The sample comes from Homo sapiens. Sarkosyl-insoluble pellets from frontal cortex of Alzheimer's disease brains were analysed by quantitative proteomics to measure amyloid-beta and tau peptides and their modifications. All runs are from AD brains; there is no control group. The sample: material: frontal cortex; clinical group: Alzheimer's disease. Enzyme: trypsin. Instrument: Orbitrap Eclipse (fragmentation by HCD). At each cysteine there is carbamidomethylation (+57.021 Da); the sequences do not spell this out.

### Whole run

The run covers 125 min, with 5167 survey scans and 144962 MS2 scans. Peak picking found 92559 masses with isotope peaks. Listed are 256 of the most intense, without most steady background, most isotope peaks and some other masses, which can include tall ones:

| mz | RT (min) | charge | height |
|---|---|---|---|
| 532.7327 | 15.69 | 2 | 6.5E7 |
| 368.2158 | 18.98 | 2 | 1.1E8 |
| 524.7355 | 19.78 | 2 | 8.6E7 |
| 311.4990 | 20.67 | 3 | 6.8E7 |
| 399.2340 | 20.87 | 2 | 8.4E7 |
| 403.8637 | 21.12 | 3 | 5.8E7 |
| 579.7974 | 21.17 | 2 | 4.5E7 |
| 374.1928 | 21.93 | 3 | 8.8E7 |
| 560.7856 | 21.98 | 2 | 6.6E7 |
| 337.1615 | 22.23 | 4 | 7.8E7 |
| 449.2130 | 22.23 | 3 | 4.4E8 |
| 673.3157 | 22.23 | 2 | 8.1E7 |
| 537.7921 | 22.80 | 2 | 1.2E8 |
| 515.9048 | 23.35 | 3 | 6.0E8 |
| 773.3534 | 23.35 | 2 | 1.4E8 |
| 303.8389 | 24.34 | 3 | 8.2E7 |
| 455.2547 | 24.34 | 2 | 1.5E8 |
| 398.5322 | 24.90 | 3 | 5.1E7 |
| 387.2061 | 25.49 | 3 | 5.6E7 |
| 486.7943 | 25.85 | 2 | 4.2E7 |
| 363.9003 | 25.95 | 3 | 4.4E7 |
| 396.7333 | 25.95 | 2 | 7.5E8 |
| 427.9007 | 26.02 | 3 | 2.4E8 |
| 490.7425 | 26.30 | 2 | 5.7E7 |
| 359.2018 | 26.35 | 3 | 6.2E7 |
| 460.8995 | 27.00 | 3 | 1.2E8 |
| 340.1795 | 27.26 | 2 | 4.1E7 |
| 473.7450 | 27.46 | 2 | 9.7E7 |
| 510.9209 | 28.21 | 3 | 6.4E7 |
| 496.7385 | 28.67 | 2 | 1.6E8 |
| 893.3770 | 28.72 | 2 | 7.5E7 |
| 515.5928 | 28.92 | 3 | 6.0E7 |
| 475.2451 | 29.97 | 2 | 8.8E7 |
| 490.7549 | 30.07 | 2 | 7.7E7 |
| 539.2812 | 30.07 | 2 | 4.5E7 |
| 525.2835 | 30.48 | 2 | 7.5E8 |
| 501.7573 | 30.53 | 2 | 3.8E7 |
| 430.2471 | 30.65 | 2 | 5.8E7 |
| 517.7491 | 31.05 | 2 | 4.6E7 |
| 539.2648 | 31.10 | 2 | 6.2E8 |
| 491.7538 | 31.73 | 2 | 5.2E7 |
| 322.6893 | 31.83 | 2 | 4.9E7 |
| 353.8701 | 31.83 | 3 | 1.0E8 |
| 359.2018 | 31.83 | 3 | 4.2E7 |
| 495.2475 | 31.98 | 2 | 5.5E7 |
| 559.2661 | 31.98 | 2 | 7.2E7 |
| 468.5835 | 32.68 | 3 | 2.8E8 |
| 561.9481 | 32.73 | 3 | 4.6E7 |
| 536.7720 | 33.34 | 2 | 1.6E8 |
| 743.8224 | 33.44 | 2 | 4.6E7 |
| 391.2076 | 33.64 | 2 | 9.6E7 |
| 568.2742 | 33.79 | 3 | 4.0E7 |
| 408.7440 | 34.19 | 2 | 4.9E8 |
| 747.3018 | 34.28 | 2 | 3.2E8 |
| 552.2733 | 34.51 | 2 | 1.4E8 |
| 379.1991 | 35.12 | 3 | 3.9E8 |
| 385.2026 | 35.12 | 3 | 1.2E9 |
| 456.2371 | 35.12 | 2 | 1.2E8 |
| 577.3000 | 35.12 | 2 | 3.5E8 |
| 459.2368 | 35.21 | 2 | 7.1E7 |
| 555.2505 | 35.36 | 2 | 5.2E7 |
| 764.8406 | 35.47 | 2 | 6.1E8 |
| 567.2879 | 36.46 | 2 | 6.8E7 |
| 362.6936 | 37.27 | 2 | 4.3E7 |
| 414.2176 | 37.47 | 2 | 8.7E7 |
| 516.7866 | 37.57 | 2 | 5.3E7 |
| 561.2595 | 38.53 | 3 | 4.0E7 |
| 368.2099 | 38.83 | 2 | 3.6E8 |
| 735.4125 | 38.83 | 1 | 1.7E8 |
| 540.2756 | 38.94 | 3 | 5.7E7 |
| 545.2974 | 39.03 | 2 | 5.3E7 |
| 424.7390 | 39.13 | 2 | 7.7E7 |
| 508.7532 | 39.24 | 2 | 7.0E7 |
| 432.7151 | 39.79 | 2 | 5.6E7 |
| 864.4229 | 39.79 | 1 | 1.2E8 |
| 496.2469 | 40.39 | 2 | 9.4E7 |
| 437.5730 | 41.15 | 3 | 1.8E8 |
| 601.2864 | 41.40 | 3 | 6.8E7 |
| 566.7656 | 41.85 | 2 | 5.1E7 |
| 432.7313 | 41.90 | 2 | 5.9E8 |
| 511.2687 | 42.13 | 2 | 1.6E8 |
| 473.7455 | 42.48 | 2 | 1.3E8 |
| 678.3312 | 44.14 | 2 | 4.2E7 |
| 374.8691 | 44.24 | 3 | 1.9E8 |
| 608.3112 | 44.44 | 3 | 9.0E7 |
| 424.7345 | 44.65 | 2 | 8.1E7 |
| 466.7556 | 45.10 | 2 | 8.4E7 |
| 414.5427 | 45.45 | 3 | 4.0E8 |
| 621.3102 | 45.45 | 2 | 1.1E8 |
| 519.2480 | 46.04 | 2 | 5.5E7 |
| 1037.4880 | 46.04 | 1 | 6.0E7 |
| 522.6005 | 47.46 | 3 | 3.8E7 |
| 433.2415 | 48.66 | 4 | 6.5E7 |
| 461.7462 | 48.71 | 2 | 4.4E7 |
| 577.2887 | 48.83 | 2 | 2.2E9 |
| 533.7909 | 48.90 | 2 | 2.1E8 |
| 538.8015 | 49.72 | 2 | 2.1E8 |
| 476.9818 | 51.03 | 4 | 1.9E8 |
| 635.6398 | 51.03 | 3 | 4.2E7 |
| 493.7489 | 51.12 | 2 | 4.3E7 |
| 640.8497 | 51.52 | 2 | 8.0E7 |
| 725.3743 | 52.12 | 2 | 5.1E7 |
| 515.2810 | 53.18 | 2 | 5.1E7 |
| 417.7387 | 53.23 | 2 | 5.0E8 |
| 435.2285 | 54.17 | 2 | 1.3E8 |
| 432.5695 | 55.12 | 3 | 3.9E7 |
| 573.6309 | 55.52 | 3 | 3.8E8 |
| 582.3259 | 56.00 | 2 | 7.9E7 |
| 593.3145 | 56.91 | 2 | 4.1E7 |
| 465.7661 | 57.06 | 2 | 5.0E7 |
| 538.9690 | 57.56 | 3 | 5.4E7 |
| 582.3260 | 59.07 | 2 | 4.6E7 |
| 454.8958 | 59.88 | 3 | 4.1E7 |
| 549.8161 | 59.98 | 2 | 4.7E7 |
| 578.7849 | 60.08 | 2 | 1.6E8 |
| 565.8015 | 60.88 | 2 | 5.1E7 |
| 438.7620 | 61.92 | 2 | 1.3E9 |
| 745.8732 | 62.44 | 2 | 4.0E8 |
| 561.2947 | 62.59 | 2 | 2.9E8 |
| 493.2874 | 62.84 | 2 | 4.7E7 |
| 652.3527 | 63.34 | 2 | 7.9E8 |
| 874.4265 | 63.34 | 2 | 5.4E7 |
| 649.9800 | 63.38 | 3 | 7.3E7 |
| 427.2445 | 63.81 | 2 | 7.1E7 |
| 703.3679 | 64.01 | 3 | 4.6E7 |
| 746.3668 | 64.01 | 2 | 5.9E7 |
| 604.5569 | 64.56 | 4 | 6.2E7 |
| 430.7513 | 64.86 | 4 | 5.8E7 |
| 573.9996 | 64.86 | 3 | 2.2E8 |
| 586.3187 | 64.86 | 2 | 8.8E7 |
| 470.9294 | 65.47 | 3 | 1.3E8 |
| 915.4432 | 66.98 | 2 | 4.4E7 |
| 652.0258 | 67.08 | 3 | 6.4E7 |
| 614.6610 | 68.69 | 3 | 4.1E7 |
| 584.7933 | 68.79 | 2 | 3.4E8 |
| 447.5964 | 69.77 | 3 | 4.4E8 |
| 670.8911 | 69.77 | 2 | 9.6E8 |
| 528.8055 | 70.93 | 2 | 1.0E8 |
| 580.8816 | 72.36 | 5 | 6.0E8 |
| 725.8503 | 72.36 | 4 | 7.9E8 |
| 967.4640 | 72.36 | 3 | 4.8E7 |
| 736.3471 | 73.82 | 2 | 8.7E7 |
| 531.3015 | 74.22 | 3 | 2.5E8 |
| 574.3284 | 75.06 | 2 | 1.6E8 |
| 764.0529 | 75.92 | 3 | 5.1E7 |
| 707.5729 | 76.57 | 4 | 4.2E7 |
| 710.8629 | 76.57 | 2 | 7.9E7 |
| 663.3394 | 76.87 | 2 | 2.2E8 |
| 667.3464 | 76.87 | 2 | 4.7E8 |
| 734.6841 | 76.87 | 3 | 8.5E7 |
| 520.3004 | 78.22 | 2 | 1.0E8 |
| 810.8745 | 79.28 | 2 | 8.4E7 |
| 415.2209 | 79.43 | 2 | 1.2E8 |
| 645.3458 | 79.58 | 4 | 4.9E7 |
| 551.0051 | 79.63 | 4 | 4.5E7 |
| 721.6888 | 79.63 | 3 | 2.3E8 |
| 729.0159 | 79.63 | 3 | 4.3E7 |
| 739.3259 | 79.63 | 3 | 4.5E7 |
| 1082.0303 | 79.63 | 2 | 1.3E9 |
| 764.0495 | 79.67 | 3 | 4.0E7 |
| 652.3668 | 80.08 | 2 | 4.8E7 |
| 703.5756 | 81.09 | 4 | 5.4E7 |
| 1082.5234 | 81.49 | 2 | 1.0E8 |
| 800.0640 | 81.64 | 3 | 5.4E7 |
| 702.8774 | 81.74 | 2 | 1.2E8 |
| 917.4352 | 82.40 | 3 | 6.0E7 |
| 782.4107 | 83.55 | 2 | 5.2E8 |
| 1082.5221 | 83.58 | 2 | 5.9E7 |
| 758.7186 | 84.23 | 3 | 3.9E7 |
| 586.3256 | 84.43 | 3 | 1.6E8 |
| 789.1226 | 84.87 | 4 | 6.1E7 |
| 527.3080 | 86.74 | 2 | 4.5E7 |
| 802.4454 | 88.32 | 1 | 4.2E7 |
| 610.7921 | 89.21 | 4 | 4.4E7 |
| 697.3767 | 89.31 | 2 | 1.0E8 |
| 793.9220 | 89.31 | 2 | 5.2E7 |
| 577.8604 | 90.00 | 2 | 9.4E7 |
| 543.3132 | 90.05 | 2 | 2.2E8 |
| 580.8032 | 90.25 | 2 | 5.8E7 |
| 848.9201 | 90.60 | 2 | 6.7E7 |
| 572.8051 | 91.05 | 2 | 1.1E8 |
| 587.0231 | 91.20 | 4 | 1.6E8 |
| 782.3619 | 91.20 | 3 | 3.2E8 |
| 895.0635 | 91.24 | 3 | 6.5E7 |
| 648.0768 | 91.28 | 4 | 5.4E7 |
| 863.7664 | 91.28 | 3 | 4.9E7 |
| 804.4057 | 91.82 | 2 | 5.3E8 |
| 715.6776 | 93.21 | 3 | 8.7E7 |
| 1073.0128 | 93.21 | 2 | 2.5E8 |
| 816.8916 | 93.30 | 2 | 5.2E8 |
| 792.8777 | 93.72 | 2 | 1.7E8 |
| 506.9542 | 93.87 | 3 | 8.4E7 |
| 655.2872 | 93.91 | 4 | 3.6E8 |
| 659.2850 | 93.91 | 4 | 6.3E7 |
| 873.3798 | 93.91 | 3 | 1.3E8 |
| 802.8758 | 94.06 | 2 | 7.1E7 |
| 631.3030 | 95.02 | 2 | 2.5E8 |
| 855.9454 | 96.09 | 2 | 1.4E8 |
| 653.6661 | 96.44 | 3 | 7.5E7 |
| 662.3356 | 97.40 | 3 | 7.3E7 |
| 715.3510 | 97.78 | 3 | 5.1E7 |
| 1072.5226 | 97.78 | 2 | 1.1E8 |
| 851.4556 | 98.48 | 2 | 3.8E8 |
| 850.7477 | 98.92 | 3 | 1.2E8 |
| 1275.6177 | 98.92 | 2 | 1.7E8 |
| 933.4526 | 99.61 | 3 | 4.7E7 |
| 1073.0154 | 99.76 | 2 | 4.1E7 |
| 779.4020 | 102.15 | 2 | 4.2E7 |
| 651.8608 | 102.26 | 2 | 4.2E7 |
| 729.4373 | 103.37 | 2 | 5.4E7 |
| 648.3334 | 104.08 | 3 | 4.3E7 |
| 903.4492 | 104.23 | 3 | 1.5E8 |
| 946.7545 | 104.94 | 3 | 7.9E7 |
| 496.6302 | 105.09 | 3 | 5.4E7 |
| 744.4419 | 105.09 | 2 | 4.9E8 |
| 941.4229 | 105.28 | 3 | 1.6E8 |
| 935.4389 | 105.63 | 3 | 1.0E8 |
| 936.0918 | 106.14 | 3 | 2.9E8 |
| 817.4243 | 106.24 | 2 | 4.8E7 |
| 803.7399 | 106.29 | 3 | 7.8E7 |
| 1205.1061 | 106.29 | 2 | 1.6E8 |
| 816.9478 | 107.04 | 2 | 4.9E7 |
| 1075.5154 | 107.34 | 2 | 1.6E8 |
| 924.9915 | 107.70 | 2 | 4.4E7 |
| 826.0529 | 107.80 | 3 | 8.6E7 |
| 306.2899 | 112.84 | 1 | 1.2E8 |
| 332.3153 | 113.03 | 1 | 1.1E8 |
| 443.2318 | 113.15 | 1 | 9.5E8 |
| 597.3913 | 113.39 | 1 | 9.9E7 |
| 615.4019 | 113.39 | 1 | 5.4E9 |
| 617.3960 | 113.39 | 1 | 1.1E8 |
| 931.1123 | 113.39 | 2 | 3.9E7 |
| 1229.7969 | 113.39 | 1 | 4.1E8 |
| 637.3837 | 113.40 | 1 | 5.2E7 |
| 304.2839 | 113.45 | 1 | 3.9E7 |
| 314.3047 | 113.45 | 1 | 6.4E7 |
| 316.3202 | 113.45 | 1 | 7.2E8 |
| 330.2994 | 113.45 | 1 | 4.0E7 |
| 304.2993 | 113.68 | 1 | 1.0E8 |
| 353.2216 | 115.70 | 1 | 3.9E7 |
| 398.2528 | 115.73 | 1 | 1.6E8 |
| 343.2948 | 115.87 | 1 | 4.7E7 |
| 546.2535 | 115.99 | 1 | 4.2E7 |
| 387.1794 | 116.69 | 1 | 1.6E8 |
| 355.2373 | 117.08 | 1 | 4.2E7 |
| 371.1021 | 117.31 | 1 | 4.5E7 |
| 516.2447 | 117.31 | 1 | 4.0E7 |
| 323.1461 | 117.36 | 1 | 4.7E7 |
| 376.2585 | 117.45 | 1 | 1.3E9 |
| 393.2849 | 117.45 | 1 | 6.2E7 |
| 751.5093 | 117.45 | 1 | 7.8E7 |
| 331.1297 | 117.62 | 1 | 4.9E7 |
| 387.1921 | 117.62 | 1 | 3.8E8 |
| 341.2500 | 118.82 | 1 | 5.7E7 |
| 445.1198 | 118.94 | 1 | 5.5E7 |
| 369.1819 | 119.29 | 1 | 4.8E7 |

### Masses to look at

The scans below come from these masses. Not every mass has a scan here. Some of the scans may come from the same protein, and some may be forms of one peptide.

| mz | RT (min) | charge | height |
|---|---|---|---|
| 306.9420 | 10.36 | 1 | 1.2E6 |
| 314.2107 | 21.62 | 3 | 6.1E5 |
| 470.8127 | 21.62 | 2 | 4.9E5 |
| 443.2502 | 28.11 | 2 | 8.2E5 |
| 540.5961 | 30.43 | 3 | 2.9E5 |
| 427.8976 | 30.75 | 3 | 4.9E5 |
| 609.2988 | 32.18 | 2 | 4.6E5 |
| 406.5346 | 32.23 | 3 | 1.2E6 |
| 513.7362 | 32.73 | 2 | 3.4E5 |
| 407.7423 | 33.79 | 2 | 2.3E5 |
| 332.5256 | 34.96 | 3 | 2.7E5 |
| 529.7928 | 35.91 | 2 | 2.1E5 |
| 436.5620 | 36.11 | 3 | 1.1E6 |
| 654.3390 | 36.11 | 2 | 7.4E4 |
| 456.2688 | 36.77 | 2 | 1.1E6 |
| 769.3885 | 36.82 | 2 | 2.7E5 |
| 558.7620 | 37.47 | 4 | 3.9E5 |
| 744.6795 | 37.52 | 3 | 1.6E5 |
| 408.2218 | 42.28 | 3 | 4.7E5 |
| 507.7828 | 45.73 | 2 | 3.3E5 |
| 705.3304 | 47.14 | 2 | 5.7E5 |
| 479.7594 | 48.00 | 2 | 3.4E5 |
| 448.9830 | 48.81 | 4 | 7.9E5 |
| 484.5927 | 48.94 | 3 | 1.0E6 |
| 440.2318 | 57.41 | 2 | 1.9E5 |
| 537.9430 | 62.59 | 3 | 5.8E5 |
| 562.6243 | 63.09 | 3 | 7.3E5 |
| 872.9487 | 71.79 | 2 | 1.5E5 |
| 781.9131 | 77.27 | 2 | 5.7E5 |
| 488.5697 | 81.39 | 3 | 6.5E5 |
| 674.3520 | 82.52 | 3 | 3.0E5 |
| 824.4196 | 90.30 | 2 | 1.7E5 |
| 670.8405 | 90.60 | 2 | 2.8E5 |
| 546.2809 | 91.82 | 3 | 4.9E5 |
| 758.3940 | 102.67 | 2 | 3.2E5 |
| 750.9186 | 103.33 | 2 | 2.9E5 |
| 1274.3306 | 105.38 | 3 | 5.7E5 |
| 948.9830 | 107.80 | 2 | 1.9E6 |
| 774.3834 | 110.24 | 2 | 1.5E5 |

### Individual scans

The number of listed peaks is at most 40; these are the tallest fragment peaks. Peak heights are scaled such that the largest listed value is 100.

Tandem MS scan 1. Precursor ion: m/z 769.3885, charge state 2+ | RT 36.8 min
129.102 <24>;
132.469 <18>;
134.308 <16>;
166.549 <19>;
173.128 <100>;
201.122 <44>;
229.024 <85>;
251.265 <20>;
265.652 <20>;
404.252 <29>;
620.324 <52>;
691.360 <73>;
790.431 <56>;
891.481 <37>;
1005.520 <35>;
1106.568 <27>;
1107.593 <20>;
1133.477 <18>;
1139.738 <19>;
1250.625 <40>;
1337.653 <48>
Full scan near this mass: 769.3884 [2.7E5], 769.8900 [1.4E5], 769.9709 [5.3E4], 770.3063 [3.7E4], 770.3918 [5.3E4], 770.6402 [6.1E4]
Annotation:
m/z 173.128: a2
m/z 691.360: y7
m/z 790.431: y8
m/z 620.324: y6
m/z 1337.653: y14
m/z 201.122: b2
m/z 1250.625: y13
m/z 891.481: y9
m/z 1005.520: y10
m/z 404.252: y4
m/z 1106.568: y11
m/z 129.102: y1-H2O
Peptide matches:
  SLSGSTNTVASEGVTK, probability 99%
From: Syntaxin-binding protein 5-like (STXBP5L, Q9Y2K9)

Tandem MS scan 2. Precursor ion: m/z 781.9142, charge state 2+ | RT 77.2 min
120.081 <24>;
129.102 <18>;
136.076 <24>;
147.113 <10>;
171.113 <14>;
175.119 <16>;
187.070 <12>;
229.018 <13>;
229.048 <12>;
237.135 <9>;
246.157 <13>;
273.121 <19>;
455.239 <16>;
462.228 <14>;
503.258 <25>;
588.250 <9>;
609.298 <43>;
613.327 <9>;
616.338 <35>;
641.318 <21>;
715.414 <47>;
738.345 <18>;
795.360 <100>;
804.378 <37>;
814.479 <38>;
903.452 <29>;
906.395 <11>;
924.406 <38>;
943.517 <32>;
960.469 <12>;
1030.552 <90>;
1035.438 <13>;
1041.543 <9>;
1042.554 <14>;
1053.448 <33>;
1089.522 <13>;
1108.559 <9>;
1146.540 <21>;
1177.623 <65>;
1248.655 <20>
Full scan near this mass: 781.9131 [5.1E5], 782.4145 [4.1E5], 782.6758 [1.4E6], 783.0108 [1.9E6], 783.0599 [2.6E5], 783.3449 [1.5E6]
Annotation:
m/z 1030.552: y9
m/z 1177.623: y10
m/z 715.414: y6
m/z 814.479: y7
m/z 616.338: y5
m/z 943.517: y8
m/z 503.258: y4
m/z 120.081: imm F
m/z 1248.655: y11
m/z 273.121: internal GSGA
m/z 175.119: y1
m/z 171.113: b2
m/z 1042.554: b11-H2O
Peptide matches:
  LGSGAFSEVVLAQER, probability 99%
From: Calcium/calmodulin-dependent protein kinase type 1B (PNCK, Q6P2M8)
Likely interfering peptide: AFVHWYVGEGM(+15.99)EEGEFSEAR (3+), giving y2 246.157, b4 455.239, y4 462.228, y5 609.298, b5 641.318, y6 738.345, y7 795.360, b6 804.378, b7 903.452, y8 924.406, b8 960.469, y9 1053.448, b9 1089.522, b10 1146.540

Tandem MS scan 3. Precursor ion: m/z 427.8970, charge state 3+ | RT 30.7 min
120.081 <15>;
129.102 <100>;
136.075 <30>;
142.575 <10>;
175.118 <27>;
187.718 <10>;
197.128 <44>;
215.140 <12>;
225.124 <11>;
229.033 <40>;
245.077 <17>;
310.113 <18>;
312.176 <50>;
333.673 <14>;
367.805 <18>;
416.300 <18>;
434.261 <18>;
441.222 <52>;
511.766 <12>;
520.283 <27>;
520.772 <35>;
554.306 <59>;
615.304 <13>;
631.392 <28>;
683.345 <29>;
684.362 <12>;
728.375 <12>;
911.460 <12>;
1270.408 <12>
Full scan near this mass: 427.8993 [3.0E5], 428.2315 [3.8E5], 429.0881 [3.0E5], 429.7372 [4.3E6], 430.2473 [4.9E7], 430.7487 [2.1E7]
Annotation:
m/z 554.306: y4
m/z 441.222: y3
m/z 312.176: y2
m/z 683.345: y5
m/z 175.118: y1
m/z 728.375: b6
m/z 911.460: y7
Peptide matches:
  LKEDLEIEHR, probability 95%
From: A-kinase anchor protein 9 (AKAP9, Q99996)

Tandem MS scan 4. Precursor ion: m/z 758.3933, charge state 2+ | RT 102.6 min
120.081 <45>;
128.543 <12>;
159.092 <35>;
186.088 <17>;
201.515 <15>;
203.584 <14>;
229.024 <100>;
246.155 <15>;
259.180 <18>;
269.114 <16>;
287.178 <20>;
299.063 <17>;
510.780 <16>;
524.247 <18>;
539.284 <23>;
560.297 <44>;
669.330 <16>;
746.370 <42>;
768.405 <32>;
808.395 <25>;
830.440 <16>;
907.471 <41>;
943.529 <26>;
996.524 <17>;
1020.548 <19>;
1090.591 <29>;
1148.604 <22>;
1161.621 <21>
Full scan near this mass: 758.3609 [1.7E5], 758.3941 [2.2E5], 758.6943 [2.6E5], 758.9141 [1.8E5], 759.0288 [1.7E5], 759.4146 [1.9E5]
Annotation:
m/z 907.471: b9
m/z 808.395: b8
m/z 539.284: b11 2+
m/z 1148.604: b12
m/z 1020.548: b10
m/z 524.247: b5
m/z 510.780: b10 2+
m/z 269.114: y2
Peptide matches:
  DASHLVGQVLGAVSY, probability 99%
From: Calcium/calmodulin-dependent protein kinase type 1B (PNCK, Q6P2M8)

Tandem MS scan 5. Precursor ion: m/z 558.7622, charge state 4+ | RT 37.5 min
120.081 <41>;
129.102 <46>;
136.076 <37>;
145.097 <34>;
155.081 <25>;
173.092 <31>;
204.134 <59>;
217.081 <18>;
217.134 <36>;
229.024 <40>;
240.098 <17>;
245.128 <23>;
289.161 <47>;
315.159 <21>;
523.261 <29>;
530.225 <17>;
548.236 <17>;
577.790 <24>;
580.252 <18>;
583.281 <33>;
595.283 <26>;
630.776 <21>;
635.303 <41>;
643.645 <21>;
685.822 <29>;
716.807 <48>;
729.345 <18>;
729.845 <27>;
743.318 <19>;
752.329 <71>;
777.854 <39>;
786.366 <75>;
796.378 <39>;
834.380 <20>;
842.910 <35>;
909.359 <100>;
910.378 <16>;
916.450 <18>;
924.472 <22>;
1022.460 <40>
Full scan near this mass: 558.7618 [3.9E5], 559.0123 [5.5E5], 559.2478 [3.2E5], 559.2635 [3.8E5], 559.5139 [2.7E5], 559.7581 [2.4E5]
Annotation:
m/z 786.366: y14 2+
m/z 204.134: y2
m/z 129.102: y1-H2O
m/z 120.081: imm F
m/z 635.303: y11 2+
m/z 796.378: y7
m/z 777.854: y14-NH3 2+
m/z 136.076: imm Y
m/z 217.134: internal PF-CO
m/z 842.910: y15 2+
m/z 685.822: y12 2+
m/z 729.845: y13 2+ iso1
m/z 577.790: y10 2+
m/z 245.128: internal PF
m/z 924.472: y8
m/z 643.645: y17 3+
m/z 834.380: y15-NH3 2+
m/z 729.345: y13 2+
m/z 916.450: y16 2+
m/z 217.081: b2
m/z 530.225: b5-H2O
m/z 548.236: b5
Peptide matches:
  ESSPFINSTDTEKGKEYDGK, probability 99%
From: Solute carrier family 12 member 5 (SLC12A5, Q9H2X9)

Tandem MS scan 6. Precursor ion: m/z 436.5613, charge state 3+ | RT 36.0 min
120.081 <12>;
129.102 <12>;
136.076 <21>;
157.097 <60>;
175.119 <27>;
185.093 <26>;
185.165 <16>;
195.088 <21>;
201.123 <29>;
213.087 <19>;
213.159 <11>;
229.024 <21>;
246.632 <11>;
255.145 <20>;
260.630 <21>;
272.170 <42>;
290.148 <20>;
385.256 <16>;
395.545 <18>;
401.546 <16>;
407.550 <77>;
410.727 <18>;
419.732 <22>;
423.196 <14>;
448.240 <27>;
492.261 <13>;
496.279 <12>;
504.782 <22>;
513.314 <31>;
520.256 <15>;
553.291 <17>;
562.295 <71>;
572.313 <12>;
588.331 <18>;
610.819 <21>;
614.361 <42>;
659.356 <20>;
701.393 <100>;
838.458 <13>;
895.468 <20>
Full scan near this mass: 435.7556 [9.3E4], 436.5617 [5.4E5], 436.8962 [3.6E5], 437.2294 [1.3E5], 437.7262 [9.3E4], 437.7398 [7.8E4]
Annotation:
m/z 701.393: y6
m/z 407.550: y11 3+
m/z 562.295: y10 2+
m/z 157.097: a2
m/z 614.361: y5
m/z 272.170: y2
m/z 513.314: y4
m/z 448.240: y8 2+
m/z 175.119: y1
m/z 185.093: b2
m/z 504.782: y9 2+
m/z 419.732: y7 2+
m/z 195.088: internal GH
m/z 610.819: y11 2+
m/z 895.468: y8
m/z 255.145: y2-NH3
m/z 213.087: internal PD
m/z 410.727: y7-H2O 2+
m/z 553.291: y10-H2O 2+
m/z 385.256: y3
m/z 423.196: internal DLGH
m/z 838.458: y7
m/z 496.279: y4-NH3
Peptide matches:
  SPDLGHSTQIPR, probability 99%
From: Phosphofurin acidic cluster sorting protein 1 (PACS1, Q6VY07)

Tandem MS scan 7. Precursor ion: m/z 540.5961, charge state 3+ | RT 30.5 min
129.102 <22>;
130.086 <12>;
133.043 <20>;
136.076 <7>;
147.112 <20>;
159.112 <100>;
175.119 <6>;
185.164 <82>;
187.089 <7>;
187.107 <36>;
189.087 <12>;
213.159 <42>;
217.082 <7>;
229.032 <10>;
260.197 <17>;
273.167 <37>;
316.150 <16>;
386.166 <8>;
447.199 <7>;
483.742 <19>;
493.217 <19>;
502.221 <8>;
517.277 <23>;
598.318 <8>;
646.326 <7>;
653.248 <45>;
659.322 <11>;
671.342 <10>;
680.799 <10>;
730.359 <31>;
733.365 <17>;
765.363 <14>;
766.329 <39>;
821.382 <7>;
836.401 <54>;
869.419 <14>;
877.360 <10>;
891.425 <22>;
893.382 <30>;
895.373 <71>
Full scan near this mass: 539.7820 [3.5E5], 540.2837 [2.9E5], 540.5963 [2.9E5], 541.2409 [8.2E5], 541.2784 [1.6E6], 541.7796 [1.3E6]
Annotation:
m/z 129.102: y1-H2O
m/z 147.112: y1
m/z 493.217: b8-H2O 2+
m/z 260.197: y2
m/z 189.087: a2
m/z 130.086: y1-NH3
m/z 680.799: b11 2+
m/z 502.221: b4
m/z 217.082: b2
Peptide matches:
  SEERDKEELEDLK, probability 90%
From: A-kinase anchor protein 9 (AKAP9, Q99996)
Likely interfering peptide: SVELCCASR (2+), giving y1 175.119, b2 187.107, b3 316.150, y5 653.248, y6 766.329, y7 895.373

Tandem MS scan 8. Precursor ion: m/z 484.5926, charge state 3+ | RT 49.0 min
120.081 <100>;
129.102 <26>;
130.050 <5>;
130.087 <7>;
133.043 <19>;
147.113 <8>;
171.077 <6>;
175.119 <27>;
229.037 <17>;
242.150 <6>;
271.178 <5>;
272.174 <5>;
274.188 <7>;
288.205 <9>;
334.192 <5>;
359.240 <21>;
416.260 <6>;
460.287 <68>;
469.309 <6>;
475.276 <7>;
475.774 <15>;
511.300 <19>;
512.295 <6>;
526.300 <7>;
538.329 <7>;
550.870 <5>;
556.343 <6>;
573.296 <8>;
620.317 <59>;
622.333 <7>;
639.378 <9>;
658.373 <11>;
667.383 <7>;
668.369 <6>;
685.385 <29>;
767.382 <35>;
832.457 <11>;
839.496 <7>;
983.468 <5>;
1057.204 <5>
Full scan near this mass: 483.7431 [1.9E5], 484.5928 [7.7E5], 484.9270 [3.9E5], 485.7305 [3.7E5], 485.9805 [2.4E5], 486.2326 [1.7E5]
Annotation:
m/z 120.081: imm F
m/z 460.287: y4
m/z 620.317: y5
m/z 767.382: y6
m/z 685.385: b6
m/z 175.119: y1
m/z 359.240: y3
m/z 133.043: imm C(cam)
m/z 832.457: b7
m/z 288.205: y2
m/z 667.383: b6-H2O
m/z 538.329: b5-H2O
m/z 242.150: internal LQ
m/z 469.309: b4
m/z 556.343: b5
m/z 668.369: b6-NH3
m/z 271.178: y2-NH3
m/z 983.468: y8
m/z 334.192: b6-H2O 2+
Peptide matches:
  KVLQSEFCTAIR, probability 99%
From: Protein lin-7 homolog A (LIN7A, O14910)

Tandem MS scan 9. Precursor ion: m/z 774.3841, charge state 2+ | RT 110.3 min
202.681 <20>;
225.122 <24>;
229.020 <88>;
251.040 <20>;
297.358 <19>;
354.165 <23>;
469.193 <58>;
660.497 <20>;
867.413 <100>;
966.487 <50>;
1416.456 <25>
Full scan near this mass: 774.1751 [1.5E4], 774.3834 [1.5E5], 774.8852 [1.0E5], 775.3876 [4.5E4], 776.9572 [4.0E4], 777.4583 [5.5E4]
Annotation:
m/z 867.413: y7
m/z 469.193: b4
m/z 966.487: y8
m/z 225.122: b2
m/z 354.165: b3
Peptide matches:
  (-17.03)-QLEDLVEELSFSR, probability 90%
From: A-kinase anchor protein 9 (AKAP9, Q99996)

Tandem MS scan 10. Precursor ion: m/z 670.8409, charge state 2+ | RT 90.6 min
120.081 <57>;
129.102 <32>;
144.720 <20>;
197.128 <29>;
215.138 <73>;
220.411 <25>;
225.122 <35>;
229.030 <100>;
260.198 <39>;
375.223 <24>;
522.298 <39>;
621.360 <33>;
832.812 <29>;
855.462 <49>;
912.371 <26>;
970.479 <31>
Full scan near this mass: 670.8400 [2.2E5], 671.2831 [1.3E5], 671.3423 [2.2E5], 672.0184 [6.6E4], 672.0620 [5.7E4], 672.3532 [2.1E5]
Annotation:
m/z 215.138: a2
m/z 120.081: imm F
m/z 855.462: y7
m/z 260.198: y2
m/z 522.298: y4
m/z 225.122: b2-H2O
m/z 621.360: y5
m/z 129.102: y1-H2O
m/z 970.479: y8
m/z 375.223: y3
Peptide matches:
  ELQDSFVFDIK, probability 99%
From: GRB2-associated-binding protein 2 (GAB2, Q9UQC2)

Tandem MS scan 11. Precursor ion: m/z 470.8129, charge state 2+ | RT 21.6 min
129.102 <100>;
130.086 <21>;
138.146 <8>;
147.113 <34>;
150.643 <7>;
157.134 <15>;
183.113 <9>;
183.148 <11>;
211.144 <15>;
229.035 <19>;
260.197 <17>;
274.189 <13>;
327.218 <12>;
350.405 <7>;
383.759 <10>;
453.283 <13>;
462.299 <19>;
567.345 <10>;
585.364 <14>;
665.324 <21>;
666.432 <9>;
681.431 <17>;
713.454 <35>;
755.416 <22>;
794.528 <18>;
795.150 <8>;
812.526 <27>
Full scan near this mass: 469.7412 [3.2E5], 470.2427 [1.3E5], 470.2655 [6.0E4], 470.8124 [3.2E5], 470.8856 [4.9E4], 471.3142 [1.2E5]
Annotation:
m/z 129.102: y1-H2O
m/z 713.454: y6
m/z 147.113: y1
m/z 812.526: y7
m/z 130.086: y1-NH3
m/z 462.299: parent-NH3 2+
m/z 794.528: b7
m/z 681.431: b6
m/z 260.197: y2
m/z 211.144: b2-NH3
m/z 585.364: y5
m/z 453.283: b4-H2O
m/z 567.345: y5-H2O
Peptide matches:
  KVKDPLIK, probability 98%
From: Gamma-aminobutyric acid receptor subunit alpha-1 (GABRA1, P14867)

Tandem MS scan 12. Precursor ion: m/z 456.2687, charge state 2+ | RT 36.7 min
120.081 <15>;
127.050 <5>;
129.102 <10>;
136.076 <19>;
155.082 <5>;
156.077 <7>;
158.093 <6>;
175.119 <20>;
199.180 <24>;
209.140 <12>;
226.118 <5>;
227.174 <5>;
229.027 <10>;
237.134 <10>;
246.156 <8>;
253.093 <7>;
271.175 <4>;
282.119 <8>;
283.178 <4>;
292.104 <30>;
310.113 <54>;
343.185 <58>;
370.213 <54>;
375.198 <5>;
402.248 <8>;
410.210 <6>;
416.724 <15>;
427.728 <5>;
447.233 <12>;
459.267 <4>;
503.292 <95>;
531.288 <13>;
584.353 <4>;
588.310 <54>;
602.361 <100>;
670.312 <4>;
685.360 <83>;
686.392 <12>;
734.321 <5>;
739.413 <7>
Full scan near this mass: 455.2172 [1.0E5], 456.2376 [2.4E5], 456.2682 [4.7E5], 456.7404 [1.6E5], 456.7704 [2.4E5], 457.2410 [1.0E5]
Annotation:
m/z 685.360: y7
m/z 343.185: y7 2+
m/z 588.310: y6
m/z 199.180: a2
m/z 175.119: y1
m/z 531.288: y5
m/z 158.093: y1-NH3
m/z 375.198: y3
m/z 227.174: b2
Peptide matches:
  IIPGGVAER, probability 85%
From: Protein lin-7 homolog A (LIN7A, O14910)

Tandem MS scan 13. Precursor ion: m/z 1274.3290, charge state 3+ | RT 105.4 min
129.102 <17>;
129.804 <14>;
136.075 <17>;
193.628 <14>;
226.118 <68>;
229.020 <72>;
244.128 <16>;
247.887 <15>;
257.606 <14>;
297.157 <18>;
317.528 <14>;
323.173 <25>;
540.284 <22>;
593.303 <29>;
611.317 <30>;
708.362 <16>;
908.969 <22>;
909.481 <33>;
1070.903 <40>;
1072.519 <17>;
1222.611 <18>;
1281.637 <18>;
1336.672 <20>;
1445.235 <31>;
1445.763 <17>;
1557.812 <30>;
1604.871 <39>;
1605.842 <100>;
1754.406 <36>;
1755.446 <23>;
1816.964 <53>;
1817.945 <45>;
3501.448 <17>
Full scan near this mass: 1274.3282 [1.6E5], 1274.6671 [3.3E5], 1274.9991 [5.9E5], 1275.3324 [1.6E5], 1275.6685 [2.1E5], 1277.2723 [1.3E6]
Annotation:
m/z 1605.842: y29 2+
m/z 226.118: b3-H2O
m/z 1816.964: y17
m/z 1604.871: y15
m/z 611.317: b8
m/z 593.303: b8-H2O
m/z 323.173: internal PPQ
m/z 540.284: b7
m/z 908.969: y17 2+
m/z 297.157: b4-H2O
m/z 1222.611: y11
m/z 136.075: imm Y
m/z 708.362: b9
m/z 244.128: b3
Peptide matches:
  ATAAPAGAPPQPQDLEFTKLPN(+0.98)GLVIASLENYSPVSR, probability 55%
From: Cytochrome b-c1 complex subunit 2, mitochondrial (UQCRC2, P22695), if the peptide is right

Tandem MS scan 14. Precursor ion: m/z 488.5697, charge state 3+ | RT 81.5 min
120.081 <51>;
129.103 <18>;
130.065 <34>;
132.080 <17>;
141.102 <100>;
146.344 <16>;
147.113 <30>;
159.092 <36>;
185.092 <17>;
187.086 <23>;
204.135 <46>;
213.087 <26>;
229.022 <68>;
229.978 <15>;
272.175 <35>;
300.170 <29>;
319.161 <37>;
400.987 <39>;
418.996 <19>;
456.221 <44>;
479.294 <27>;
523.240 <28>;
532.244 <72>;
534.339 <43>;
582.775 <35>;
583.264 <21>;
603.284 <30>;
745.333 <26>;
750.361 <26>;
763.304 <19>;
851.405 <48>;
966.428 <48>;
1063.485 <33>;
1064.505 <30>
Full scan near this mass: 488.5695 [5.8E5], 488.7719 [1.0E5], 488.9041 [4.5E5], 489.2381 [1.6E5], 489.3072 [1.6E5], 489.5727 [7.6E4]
Annotation:
m/z 532.244: y9 2+
m/z 120.081: imm F
m/z 851.405: y7
m/z 966.428: y8
m/z 204.135: y2
m/z 456.221: y4
m/z 319.161: y3
m/z 159.092: imm W
m/z 272.175: a2
m/z 582.775: y10 2+
m/z 1063.485: y9
m/z 603.284: y5
m/z 147.113: y1
m/z 300.170: b2
m/z 523.240: y9-H2O 2+
m/z 745.333: internal PDTFFH
m/z 750.361: y6
m/z 213.087: internal PD
m/z 129.103: y1-H2O
m/z 185.092: internal PD-CO
Peptide matches:
  IWTPDTFFHN(+0.98)GK, probability 99%
From: Gamma-aminobutyric acid receptor subunit alpha-1 (GABRA1, P14867) (or a close relative)

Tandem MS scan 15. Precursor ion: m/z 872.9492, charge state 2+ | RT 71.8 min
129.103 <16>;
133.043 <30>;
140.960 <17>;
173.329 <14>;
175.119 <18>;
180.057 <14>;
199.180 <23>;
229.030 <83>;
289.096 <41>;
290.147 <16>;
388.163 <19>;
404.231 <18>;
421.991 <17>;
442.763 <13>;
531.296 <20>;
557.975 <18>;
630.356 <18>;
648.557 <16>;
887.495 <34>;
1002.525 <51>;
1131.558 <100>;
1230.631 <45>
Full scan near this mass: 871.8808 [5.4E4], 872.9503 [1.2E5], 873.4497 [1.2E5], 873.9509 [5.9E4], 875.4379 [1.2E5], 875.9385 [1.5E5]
Annotation:
m/z 1131.558: y10
m/z 1002.525: y9
m/z 1230.631: y11
m/z 289.096: internal CQ
m/z 887.495: y8
m/z 133.043: imm C(cam)
m/z 199.180: a2
m/z 531.296: y4
m/z 388.163: internal CQV
m/z 175.119: y1
m/z 630.356: y5
m/z 290.147: y2
Peptide matches:
  ILCQVEDGTVVQLDR, probability 99%
From: Diacylglycerol kinase iota (DGKI, O75912)

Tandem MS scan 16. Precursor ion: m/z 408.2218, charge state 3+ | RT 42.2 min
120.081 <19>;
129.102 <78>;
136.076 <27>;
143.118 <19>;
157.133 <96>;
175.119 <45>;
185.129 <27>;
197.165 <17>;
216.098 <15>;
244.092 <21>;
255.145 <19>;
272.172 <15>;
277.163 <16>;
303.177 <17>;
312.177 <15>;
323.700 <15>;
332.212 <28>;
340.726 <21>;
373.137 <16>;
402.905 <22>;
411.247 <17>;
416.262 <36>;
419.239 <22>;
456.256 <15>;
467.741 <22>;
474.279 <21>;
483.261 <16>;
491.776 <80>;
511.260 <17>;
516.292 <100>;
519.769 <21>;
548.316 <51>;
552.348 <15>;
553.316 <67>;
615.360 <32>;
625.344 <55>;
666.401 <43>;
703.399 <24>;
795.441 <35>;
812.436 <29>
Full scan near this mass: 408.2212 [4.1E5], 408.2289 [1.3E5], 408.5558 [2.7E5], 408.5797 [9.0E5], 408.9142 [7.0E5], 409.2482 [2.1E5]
Annotation:
m/z 157.133: a2
m/z 553.316: y4
m/z 175.119: y1
m/z 666.401: y5
m/z 416.262: y3
m/z 795.441: y6
m/z 185.129: b2
m/z 519.769: y8 2+
m/z 303.177: y2
m/z 511.260: y8-NH3 2+
m/z 277.163: y4 2+
m/z 373.137: internal NEE
Peptide matches:
  ALNEELHLQR, probability 99%
From: A-kinase anchor protein 9 (AKAP9, Q99996)

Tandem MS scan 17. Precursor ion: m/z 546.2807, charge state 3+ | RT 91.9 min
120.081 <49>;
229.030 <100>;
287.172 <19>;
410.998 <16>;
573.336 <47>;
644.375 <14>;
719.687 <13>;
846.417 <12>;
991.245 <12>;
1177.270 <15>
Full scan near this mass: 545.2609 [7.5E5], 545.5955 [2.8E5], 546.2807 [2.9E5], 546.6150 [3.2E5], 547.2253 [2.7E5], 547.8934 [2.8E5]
Annotation:
m/z 573.336: b5
m/z 287.172: b5 2+
m/z 644.375: b6
m/z 846.417: y7
Peptide matches:
  KALM(+15.99)LAM(+15.99)GYHEKGR, probability 60%
From: NEDD8 ultimate buster 1 (NUB1, Q9Y5A7), if the peptide is right

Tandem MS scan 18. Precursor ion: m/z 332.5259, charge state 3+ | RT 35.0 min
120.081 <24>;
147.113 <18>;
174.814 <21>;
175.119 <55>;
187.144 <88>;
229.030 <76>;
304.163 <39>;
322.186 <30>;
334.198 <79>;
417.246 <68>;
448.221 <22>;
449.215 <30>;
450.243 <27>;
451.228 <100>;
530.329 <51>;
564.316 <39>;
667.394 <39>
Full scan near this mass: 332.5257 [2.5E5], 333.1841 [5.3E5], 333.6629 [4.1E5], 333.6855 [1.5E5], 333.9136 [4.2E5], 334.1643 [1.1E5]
Annotation:
m/z 334.198: y5 2+
m/z 417.246: y3
m/z 175.119: y1
m/z 530.329: y4
m/z 667.394: y5
m/z 304.163: y2
m/z 449.215: b4-NH3
Peptide matches:
  QSIHILER, probability 99%
From: Oxysterol-binding protein-related protein 6 (OSBPL6, Q9BZF3)

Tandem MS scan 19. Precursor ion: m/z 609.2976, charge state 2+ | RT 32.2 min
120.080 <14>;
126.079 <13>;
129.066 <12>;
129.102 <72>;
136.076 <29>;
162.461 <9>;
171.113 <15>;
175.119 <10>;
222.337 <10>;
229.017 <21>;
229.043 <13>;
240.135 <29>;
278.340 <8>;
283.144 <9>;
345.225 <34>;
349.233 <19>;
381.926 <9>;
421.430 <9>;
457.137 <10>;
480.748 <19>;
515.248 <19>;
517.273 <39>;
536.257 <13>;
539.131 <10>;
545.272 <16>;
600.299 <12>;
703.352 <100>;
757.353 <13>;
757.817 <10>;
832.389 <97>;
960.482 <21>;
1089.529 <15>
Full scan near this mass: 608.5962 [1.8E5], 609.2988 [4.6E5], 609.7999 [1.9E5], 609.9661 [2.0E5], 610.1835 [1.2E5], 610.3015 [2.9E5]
Annotation:
m/z 703.352: y6
m/z 832.389: y7
m/z 517.273: y5
m/z 345.225: y3
m/z 960.482: y8
m/z 480.748: y8 2+
m/z 515.248: b5
m/z 545.272: y9 2+
m/z 171.113: internal GI
m/z 1089.529: y9
m/z 536.257: y9-H2O 2+
m/z 600.299: parent-H2O 2+
m/z 129.066: b2
m/z 175.119: y1
Peptide matches:
  GAEKEWGDGIR, probability 99%
From: Solute carrier family 12 member 5 (SLC12A5, Q9H2X9) (or a close relative)

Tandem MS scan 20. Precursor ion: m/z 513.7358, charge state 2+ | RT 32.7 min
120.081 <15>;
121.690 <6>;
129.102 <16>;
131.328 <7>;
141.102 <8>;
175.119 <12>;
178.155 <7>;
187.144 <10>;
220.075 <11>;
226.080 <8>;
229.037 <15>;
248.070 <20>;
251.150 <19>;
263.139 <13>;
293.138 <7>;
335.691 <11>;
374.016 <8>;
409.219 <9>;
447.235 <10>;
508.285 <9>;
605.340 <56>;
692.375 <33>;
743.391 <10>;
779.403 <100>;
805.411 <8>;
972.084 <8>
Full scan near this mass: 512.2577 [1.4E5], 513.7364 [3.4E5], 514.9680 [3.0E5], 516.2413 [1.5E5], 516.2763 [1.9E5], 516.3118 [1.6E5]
Annotation:
m/z 779.403: y7
m/z 605.340: y5
m/z 692.375: y6
m/z 248.070: b2
m/z 120.081: imm F
m/z 175.119: y1
m/z 220.075: a2
m/z 409.219: y3
m/z 508.285: y4
Peptide matches:
  SCSSPVFSR, probability 99%
From: Copine-6 (CPNE6, O95741)

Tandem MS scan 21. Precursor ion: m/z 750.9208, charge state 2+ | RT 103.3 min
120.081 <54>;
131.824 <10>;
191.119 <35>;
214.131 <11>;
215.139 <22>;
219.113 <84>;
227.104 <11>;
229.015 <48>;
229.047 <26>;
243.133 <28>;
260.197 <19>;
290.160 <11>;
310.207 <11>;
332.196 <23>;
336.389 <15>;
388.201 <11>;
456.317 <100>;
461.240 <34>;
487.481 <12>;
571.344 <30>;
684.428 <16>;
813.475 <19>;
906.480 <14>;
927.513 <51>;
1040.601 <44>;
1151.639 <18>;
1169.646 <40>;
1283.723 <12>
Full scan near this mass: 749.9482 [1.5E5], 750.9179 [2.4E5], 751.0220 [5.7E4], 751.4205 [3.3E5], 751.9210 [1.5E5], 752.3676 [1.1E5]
Annotation:
m/z 456.317: y4
m/z 219.113: b2
m/z 120.081: imm F
m/z 927.513: y8
m/z 1040.601: y9
m/z 1169.646: y10
m/z 191.119: a2
m/z 461.240: b4
m/z 571.344: y5
m/z 243.133: internal IE
m/z 332.196: b3
m/z 215.139: internal IE-CO
m/z 813.475: y7
m/z 260.197: y2
m/z 1151.639: y10-H2O
m/z 684.428: y6
Peptide matches:
  FAIELNELDPVLK, probability 99%
From: Oxysterol-binding protein-related protein 6 (OSBPL6, Q9BZF3)

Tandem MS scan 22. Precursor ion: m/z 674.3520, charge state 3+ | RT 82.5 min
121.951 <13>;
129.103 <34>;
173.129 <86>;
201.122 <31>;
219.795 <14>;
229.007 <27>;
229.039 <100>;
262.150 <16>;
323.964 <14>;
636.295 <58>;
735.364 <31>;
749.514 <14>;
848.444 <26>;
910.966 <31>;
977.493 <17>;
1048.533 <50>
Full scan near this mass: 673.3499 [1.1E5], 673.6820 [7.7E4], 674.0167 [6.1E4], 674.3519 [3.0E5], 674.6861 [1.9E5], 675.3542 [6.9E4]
Annotation:
m/z 173.129: a2
m/z 636.295: y6
m/z 1048.533: y10
m/z 735.364: y7
m/z 910.966: y17 2+
m/z 201.122: b2
m/z 848.444: y8
m/z 977.493: y9
m/z 262.150: y2
Peptide matches:
  SLSTVEDLKAEIVSASESR, probability 90%
From: A-kinase anchor protein 9 (AKAP9, Q99996)

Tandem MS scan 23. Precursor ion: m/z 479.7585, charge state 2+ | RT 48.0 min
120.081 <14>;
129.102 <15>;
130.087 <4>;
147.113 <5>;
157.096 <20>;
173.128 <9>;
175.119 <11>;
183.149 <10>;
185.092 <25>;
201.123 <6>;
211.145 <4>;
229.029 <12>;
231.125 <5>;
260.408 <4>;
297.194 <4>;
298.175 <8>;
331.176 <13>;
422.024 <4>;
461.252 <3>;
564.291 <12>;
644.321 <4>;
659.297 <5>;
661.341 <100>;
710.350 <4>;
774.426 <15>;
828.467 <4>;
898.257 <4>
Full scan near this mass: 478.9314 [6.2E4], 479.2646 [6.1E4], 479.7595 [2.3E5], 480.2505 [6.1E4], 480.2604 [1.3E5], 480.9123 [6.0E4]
Annotation:
m/z 661.341: y5
m/z 185.092: b2
m/z 157.096: a2
m/z 774.426: y6
m/z 120.081: imm F
m/z 331.176: y5 2+
m/z 564.291: y4
m/z 175.119: y1
m/z 183.149: internal PL-CO
m/z 298.175: b3
m/z 644.321: y5-NH3
m/z 211.145: internal PL
Peptide matches:
  SPLPFQNR, probability 98%
From: A-kinase anchor protein 9 (AKAP9, Q99996)

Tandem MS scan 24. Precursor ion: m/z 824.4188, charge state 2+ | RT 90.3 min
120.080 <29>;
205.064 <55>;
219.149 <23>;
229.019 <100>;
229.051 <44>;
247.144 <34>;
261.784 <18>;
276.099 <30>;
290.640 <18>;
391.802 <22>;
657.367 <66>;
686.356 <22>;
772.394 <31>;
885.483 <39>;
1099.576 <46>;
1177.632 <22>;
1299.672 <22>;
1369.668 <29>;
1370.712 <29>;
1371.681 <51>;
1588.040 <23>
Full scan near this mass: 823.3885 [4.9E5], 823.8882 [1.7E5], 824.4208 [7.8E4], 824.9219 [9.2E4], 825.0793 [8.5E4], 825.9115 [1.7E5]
Annotation:
m/z 657.367: y6
m/z 1099.576: y10
m/z 885.483: y8
m/z 772.394: y7
m/z 120.080: imm F
m/z 1299.672: y12
Peptide matches:
  GSGFSLDVIDGPISQR, probability 90%
From: Signal-induced proliferation-associated 1-like protein 1 (SIPA1L1, O43166)

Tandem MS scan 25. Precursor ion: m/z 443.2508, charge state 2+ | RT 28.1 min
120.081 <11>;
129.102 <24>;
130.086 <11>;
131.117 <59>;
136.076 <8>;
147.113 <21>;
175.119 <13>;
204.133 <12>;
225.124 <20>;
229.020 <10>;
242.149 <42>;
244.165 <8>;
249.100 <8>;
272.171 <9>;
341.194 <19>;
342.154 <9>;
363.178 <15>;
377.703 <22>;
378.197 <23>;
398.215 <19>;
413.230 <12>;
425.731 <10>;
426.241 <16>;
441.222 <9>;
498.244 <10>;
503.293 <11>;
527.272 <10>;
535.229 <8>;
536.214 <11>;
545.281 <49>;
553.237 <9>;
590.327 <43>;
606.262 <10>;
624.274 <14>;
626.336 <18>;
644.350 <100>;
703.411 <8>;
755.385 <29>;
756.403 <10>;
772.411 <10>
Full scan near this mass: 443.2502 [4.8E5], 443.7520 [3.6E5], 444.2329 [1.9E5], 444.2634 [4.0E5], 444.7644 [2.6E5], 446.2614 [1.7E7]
Annotation:
m/z 644.350: y6
m/z 545.281: y5
m/z 242.149: b2
m/z 755.385: y7-NH3
m/z 129.102: y1-H2O
m/z 378.197: y7-NH3 2+
m/z 147.113: y1
m/z 225.124: b2-NH3
m/z 398.215: y4
m/z 341.194: y3
m/z 204.133: y2
m/z 120.081: imm F
m/z 130.086: y1-NH3
m/z 772.411: y7
m/z 441.222: internal VFGH
m/z 342.154: internal FGH
Peptide matches:
  LQVFGHGK, probability 99%
From: Solute carrier family 12 member 5 (SLC12A5, Q9H2X9) (or a close relative)

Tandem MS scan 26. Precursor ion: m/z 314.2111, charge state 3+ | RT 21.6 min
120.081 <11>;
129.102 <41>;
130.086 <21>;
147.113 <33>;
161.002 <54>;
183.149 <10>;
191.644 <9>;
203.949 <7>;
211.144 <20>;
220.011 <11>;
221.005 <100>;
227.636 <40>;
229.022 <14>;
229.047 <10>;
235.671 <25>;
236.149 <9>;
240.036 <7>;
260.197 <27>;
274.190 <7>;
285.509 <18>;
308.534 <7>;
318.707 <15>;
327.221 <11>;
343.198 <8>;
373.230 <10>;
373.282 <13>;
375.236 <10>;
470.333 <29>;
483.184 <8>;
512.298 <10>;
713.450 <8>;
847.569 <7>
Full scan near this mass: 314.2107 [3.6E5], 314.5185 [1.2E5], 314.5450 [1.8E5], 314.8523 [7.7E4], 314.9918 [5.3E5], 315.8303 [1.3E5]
Same neutral mass as scan 11, at another charge and at about the same time. The peaks in common include that scan's y1, y2 and y6.
Annotation:
m/z 129.102: y1-H2O
m/z 227.636: b4-NH3 2+
m/z 147.113: y1
m/z 470.333: y4
m/z 260.197: y2
m/z 235.671: y4 2+
m/z 130.086: y1-NH3
m/z 211.144: b2-NH3
m/z 373.282: y3
m/z 236.149: b4 2+
m/z 343.198: internal VKD
m/z 713.450: y6
m/z 308.534: parent-NH3 3+
Peptide matches:
  KVKDPLIK, probability 99%
From: Gamma-aminobutyric acid receptor subunit alpha-1 (GABRA1, P14867)

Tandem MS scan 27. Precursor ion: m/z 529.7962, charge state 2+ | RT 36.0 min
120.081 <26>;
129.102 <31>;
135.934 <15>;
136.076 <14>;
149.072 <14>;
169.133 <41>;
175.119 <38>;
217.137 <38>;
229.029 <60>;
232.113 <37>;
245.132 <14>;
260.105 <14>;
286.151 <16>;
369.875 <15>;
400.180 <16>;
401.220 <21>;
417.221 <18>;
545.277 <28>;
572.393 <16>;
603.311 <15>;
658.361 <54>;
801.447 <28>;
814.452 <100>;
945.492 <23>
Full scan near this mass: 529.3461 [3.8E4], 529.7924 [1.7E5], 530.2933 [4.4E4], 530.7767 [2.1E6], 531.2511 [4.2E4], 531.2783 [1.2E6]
Annotation:
m/z 814.452: y6
m/z 658.361: y5
m/z 175.119: y1
m/z 217.137: a2
m/z 545.277: y4
m/z 945.492: y7
m/z 417.221: y3
m/z 286.151: y2-NH3
m/z 245.132: b2
Peptide matches:
  LMRLQNQR, probability 99%
From: Ferritin, mitochondrial (FTMT, Q8N4E7)

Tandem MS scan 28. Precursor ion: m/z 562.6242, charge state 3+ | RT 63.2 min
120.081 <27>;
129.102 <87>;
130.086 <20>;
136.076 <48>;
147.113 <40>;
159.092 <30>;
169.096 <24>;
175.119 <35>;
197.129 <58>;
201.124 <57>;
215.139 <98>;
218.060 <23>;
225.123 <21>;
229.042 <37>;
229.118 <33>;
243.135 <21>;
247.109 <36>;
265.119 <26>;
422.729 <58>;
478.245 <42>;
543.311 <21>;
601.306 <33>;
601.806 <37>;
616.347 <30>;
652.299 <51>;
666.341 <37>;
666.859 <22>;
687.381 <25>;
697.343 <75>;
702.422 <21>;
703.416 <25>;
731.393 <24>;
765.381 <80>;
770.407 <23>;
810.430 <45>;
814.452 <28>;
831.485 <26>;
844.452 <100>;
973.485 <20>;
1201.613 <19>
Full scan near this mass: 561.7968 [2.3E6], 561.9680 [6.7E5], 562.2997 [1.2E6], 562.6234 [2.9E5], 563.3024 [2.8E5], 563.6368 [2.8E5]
Annotation:
m/z 844.452: y7
m/z 215.139: a2
m/z 422.729: y7 2+
m/z 478.245: y8-H2O 2+
m/z 601.806: y10 2+ iso1
m/z 175.119: y1
m/z 601.306: y10 2+
m/z 243.135: b2
m/z 225.123: b2-H2O
m/z 973.485: y8
m/z 1201.613: y10
Peptide matches:
  EIEIDIEPTDKVER, probability 90%
From: Ubiquitin-like protein NEDD8 (NEDD8, Q15843)

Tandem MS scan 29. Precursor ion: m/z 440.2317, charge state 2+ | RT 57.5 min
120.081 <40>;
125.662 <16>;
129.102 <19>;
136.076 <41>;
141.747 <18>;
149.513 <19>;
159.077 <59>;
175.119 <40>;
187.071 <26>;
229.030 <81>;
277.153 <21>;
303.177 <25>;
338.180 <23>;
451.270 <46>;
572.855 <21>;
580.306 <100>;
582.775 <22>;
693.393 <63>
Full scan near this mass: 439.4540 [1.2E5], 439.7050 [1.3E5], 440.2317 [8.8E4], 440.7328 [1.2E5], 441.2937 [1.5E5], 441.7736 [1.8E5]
Annotation:
m/z 580.306: y4
m/z 693.393: y5
m/z 159.077: a2
m/z 451.270: y3
m/z 136.076: imm Y
m/z 175.119: y1
m/z 187.071: b2
m/z 338.180: y2
m/z 277.153: internal LY
Peptide matches:
  DALELYR, probability 98%
From: Diacylglycerol kinase iota (DGKI, O75912) (or a close relative)

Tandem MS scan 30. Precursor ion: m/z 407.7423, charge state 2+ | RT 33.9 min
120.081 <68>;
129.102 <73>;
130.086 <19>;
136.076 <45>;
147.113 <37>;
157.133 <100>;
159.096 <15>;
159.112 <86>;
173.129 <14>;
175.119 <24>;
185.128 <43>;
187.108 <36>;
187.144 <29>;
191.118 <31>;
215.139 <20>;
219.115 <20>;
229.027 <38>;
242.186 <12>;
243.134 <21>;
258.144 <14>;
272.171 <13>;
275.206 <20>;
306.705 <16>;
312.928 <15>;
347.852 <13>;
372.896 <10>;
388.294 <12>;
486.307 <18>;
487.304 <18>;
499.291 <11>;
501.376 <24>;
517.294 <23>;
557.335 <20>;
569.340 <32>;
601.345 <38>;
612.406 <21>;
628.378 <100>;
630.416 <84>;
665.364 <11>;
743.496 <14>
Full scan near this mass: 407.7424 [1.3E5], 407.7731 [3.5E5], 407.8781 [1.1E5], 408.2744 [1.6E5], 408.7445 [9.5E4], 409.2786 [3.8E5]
Annotation:
m/z 628.378: y6
m/z 159.112: a2
m/z 187.108: b2
m/z 175.119: y1
m/z 557.335: y5
m/z 486.307: y4
m/z 258.144: b3
m/z 272.171: y2
Peptide matches:
  SVAATIPR, probability 98%
From: GRB2-associated-binding protein 2 (GAB2, Q9UQC2)

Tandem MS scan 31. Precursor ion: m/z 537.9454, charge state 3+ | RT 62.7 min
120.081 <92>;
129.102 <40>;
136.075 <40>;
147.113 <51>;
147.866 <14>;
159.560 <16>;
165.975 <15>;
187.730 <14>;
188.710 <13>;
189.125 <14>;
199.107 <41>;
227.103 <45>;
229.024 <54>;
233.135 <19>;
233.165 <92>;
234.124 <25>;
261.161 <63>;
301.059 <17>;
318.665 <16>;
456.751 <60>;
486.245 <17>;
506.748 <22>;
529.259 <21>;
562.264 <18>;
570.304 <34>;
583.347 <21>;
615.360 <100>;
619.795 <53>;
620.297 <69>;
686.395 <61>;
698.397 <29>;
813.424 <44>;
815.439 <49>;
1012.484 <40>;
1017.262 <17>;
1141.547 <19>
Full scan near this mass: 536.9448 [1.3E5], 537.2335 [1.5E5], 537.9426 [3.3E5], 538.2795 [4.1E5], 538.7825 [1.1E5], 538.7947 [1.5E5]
Annotation:
m/z 120.081: imm F
m/z 233.165: a2
m/z 620.297: y11 2+ iso1
m/z 261.161: b2
m/z 619.795: y11 2+
m/z 147.113: y1
m/z 129.102: y1-H2O
m/z 1012.484: y9
m/z 698.397: y6
m/z 506.748: y9 2+
m/z 583.347: y5
m/z 1141.547: y10
m/z 562.264: y10-H2O 2+
Peptide matches:
  LFLPEGPCDHTVVK, probability 99%
From: Superkiller complex protein 2 (SKIC2, Q15477)

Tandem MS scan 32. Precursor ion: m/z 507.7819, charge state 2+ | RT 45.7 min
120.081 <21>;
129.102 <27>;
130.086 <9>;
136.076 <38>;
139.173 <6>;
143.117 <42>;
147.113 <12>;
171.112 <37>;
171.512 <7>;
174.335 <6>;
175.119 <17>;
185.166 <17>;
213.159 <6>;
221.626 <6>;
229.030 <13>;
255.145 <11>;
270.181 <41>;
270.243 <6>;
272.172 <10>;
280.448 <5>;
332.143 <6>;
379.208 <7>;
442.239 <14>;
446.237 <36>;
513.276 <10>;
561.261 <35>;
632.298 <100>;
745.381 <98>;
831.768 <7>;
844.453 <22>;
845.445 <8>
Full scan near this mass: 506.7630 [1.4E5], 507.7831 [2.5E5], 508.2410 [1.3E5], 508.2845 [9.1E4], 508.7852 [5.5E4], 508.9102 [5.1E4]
Annotation:
m/z 632.298: y6
m/z 745.381: y7
m/z 143.117: a2
m/z 270.181: b3
m/z 171.112: b2
m/z 446.237: y4
m/z 561.261: y5
m/z 844.453: y8
m/z 175.119: y1
m/z 185.166: internal LV-CO
m/z 255.145: y2-NH3
m/z 272.172: y2
m/z 213.159: internal LV
Peptide matches:
  GLVLADSSPR, probability 99%
From: Junctional cadherin 5-associated protein (JCAD, Q9P266)

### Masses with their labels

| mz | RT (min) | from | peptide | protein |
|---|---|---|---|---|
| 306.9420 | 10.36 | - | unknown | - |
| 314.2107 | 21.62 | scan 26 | KVKDPLIK | GABRA1 |
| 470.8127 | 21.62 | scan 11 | KVKDPLIK | GABRA1 |
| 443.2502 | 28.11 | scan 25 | LQVFGHGK | SLC12A5 (or a close relative) |
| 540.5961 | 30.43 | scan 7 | SEERDKEELEDLK | AKAP9 |
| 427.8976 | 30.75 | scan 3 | LKEDLEIEHR | AKAP9 |
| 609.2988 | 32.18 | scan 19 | GAEKEWGDGIR | SLC12A5 (or a close relative) |
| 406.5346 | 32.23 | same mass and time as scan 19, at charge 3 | GAEKEWGDGIR | SLC12A5 (or a close relative) |
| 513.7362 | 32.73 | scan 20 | SCSSPVFSR | CPNE6 |
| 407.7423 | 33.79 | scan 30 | SVAATIPR | GAB2 |
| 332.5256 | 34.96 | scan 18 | QSIHILER | OSBPL6 |
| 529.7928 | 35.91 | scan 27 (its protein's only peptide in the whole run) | LMRLQNQR | FTMT (rests on one peptide) |
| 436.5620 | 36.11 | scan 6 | SPDLGHSTQIPR | PACS1 |
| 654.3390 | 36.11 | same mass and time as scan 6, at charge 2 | SPDLGHSTQIPR | PACS1 |
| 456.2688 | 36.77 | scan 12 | IIPGGVAER | LIN7A |
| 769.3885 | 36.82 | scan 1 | SLSGSTNTVASEGVTK | STXBP5L |
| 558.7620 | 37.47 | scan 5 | ESSPFINSTDTEKGKEYDGK | SLC12A5 |
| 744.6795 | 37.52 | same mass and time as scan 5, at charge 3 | ESSPFINSTDTEKGKEYDGK | SLC12A5 |
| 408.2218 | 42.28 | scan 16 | ALNEELHLQR | AKAP9 |
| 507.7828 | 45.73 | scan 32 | GLVLADSSPR | JCAD |
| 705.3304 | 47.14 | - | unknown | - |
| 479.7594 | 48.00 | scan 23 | SPLPFQNR | AKAP9 |
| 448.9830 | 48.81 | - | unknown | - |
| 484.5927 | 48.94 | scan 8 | KVLQSEFCTAIR | LIN7A |
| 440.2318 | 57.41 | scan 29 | DALELYR | DGKI (or a close relative) |
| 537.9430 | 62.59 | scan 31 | LFLPEGPCDHTVVK | SKIC2 |
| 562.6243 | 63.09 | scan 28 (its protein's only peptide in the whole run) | EIEIDIEPTDKVER | NEDD8 (rests on one peptide) |
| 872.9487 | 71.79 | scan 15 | ILCQVEDGTVVQLDR | DGKI |
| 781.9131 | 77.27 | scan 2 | LGSGAFSEVVLAQER | PNCK |
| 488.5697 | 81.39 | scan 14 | IWTPDTFFHN(+0.98)GK | GABRA1 (or a close relative) |
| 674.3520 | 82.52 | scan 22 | SLSTVEDLKAEIVSASESR | AKAP9 |
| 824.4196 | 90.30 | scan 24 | GSGFSLDVIDGPISQR | SIPA1L1 |
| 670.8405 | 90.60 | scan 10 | ELQDSFVFDIK | GAB2 |
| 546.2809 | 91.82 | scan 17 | KALM(+15.99)LAM(+15.99)GYHEKGR (uncertain) | NUB1, if the peptide is right |
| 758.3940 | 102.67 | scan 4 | DASHLVGQVLGAVSY | PNCK |
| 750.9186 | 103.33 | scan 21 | FAIELNELDPVLK | OSBPL6 |
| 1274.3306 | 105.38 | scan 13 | ATAAPAGAPPQPQDLEFTKLPN(+0.98)GLVIASLENYSPVSR (uncertain) | UQCRC2, if the peptide is right |
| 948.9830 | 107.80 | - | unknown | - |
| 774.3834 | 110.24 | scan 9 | (-17.03)-QLEDLVEELSFSR | AKAP9 |

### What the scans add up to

- Scans 2 and 4: 2 peptides of Calcium/calmodulin-dependent protein kinase type 1B (PNCK, Q6P2M8). These scans cover residues 21-35 and 112-126 of its 343 residues.
- Scans 3, 7, 9, 16, 22 and 23: 6 peptides of A-kinase anchor protein 9 (AKAP9, Q99996). These scans cover residues 529-541, 564-582, 640-649, 895-904, 3234-3246 and 3842-3849 of its 3907 residues.
- Scans 5, 19 and 25: 3 peptides of Solute carrier family 12 member 5 (SLC12A5, Q9H2X9). These scans cover residues 47-66, 545-552 and 659-669 of its 1139 residues. 2 of the peptides could also come from a close relative.
- Scans 8 and 12: 2 peptides of Protein lin-7 homolog A (LIN7A, O14910). These scans cover residues 55-66 and 137-145 of its 233 residues.
- Scans 10 and 30: 2 peptides of GRB2-associated-binding protein 2 (GAB2, Q9UQC2). These scans cover residues 79-89 and 381-388 of its 676 residues.
- Scans 11, 14 and 26: 2 peptides of Gamma-aminobutyric acid receptor subunit alpha-1 (GABRA1, P14867). These scans cover residues 121-132 and 356-363 of its 456 residues. 1 of the peptides could also come from a close relative.
- Scans 15 and 29: 2 peptides of Diacylglycerol kinase iota (DGKI, O75912). These scans cover residues 416-422 and 485-499 of its 1057 residues. 1 of the peptides could also come from a close relative.
- Scans 18 and 21: 2 peptides of Oxysterol-binding protein-related protein 6 (OSBPL6, Q9BZF3). These scans cover residues 34-41 and 831-843 of its 934 residues.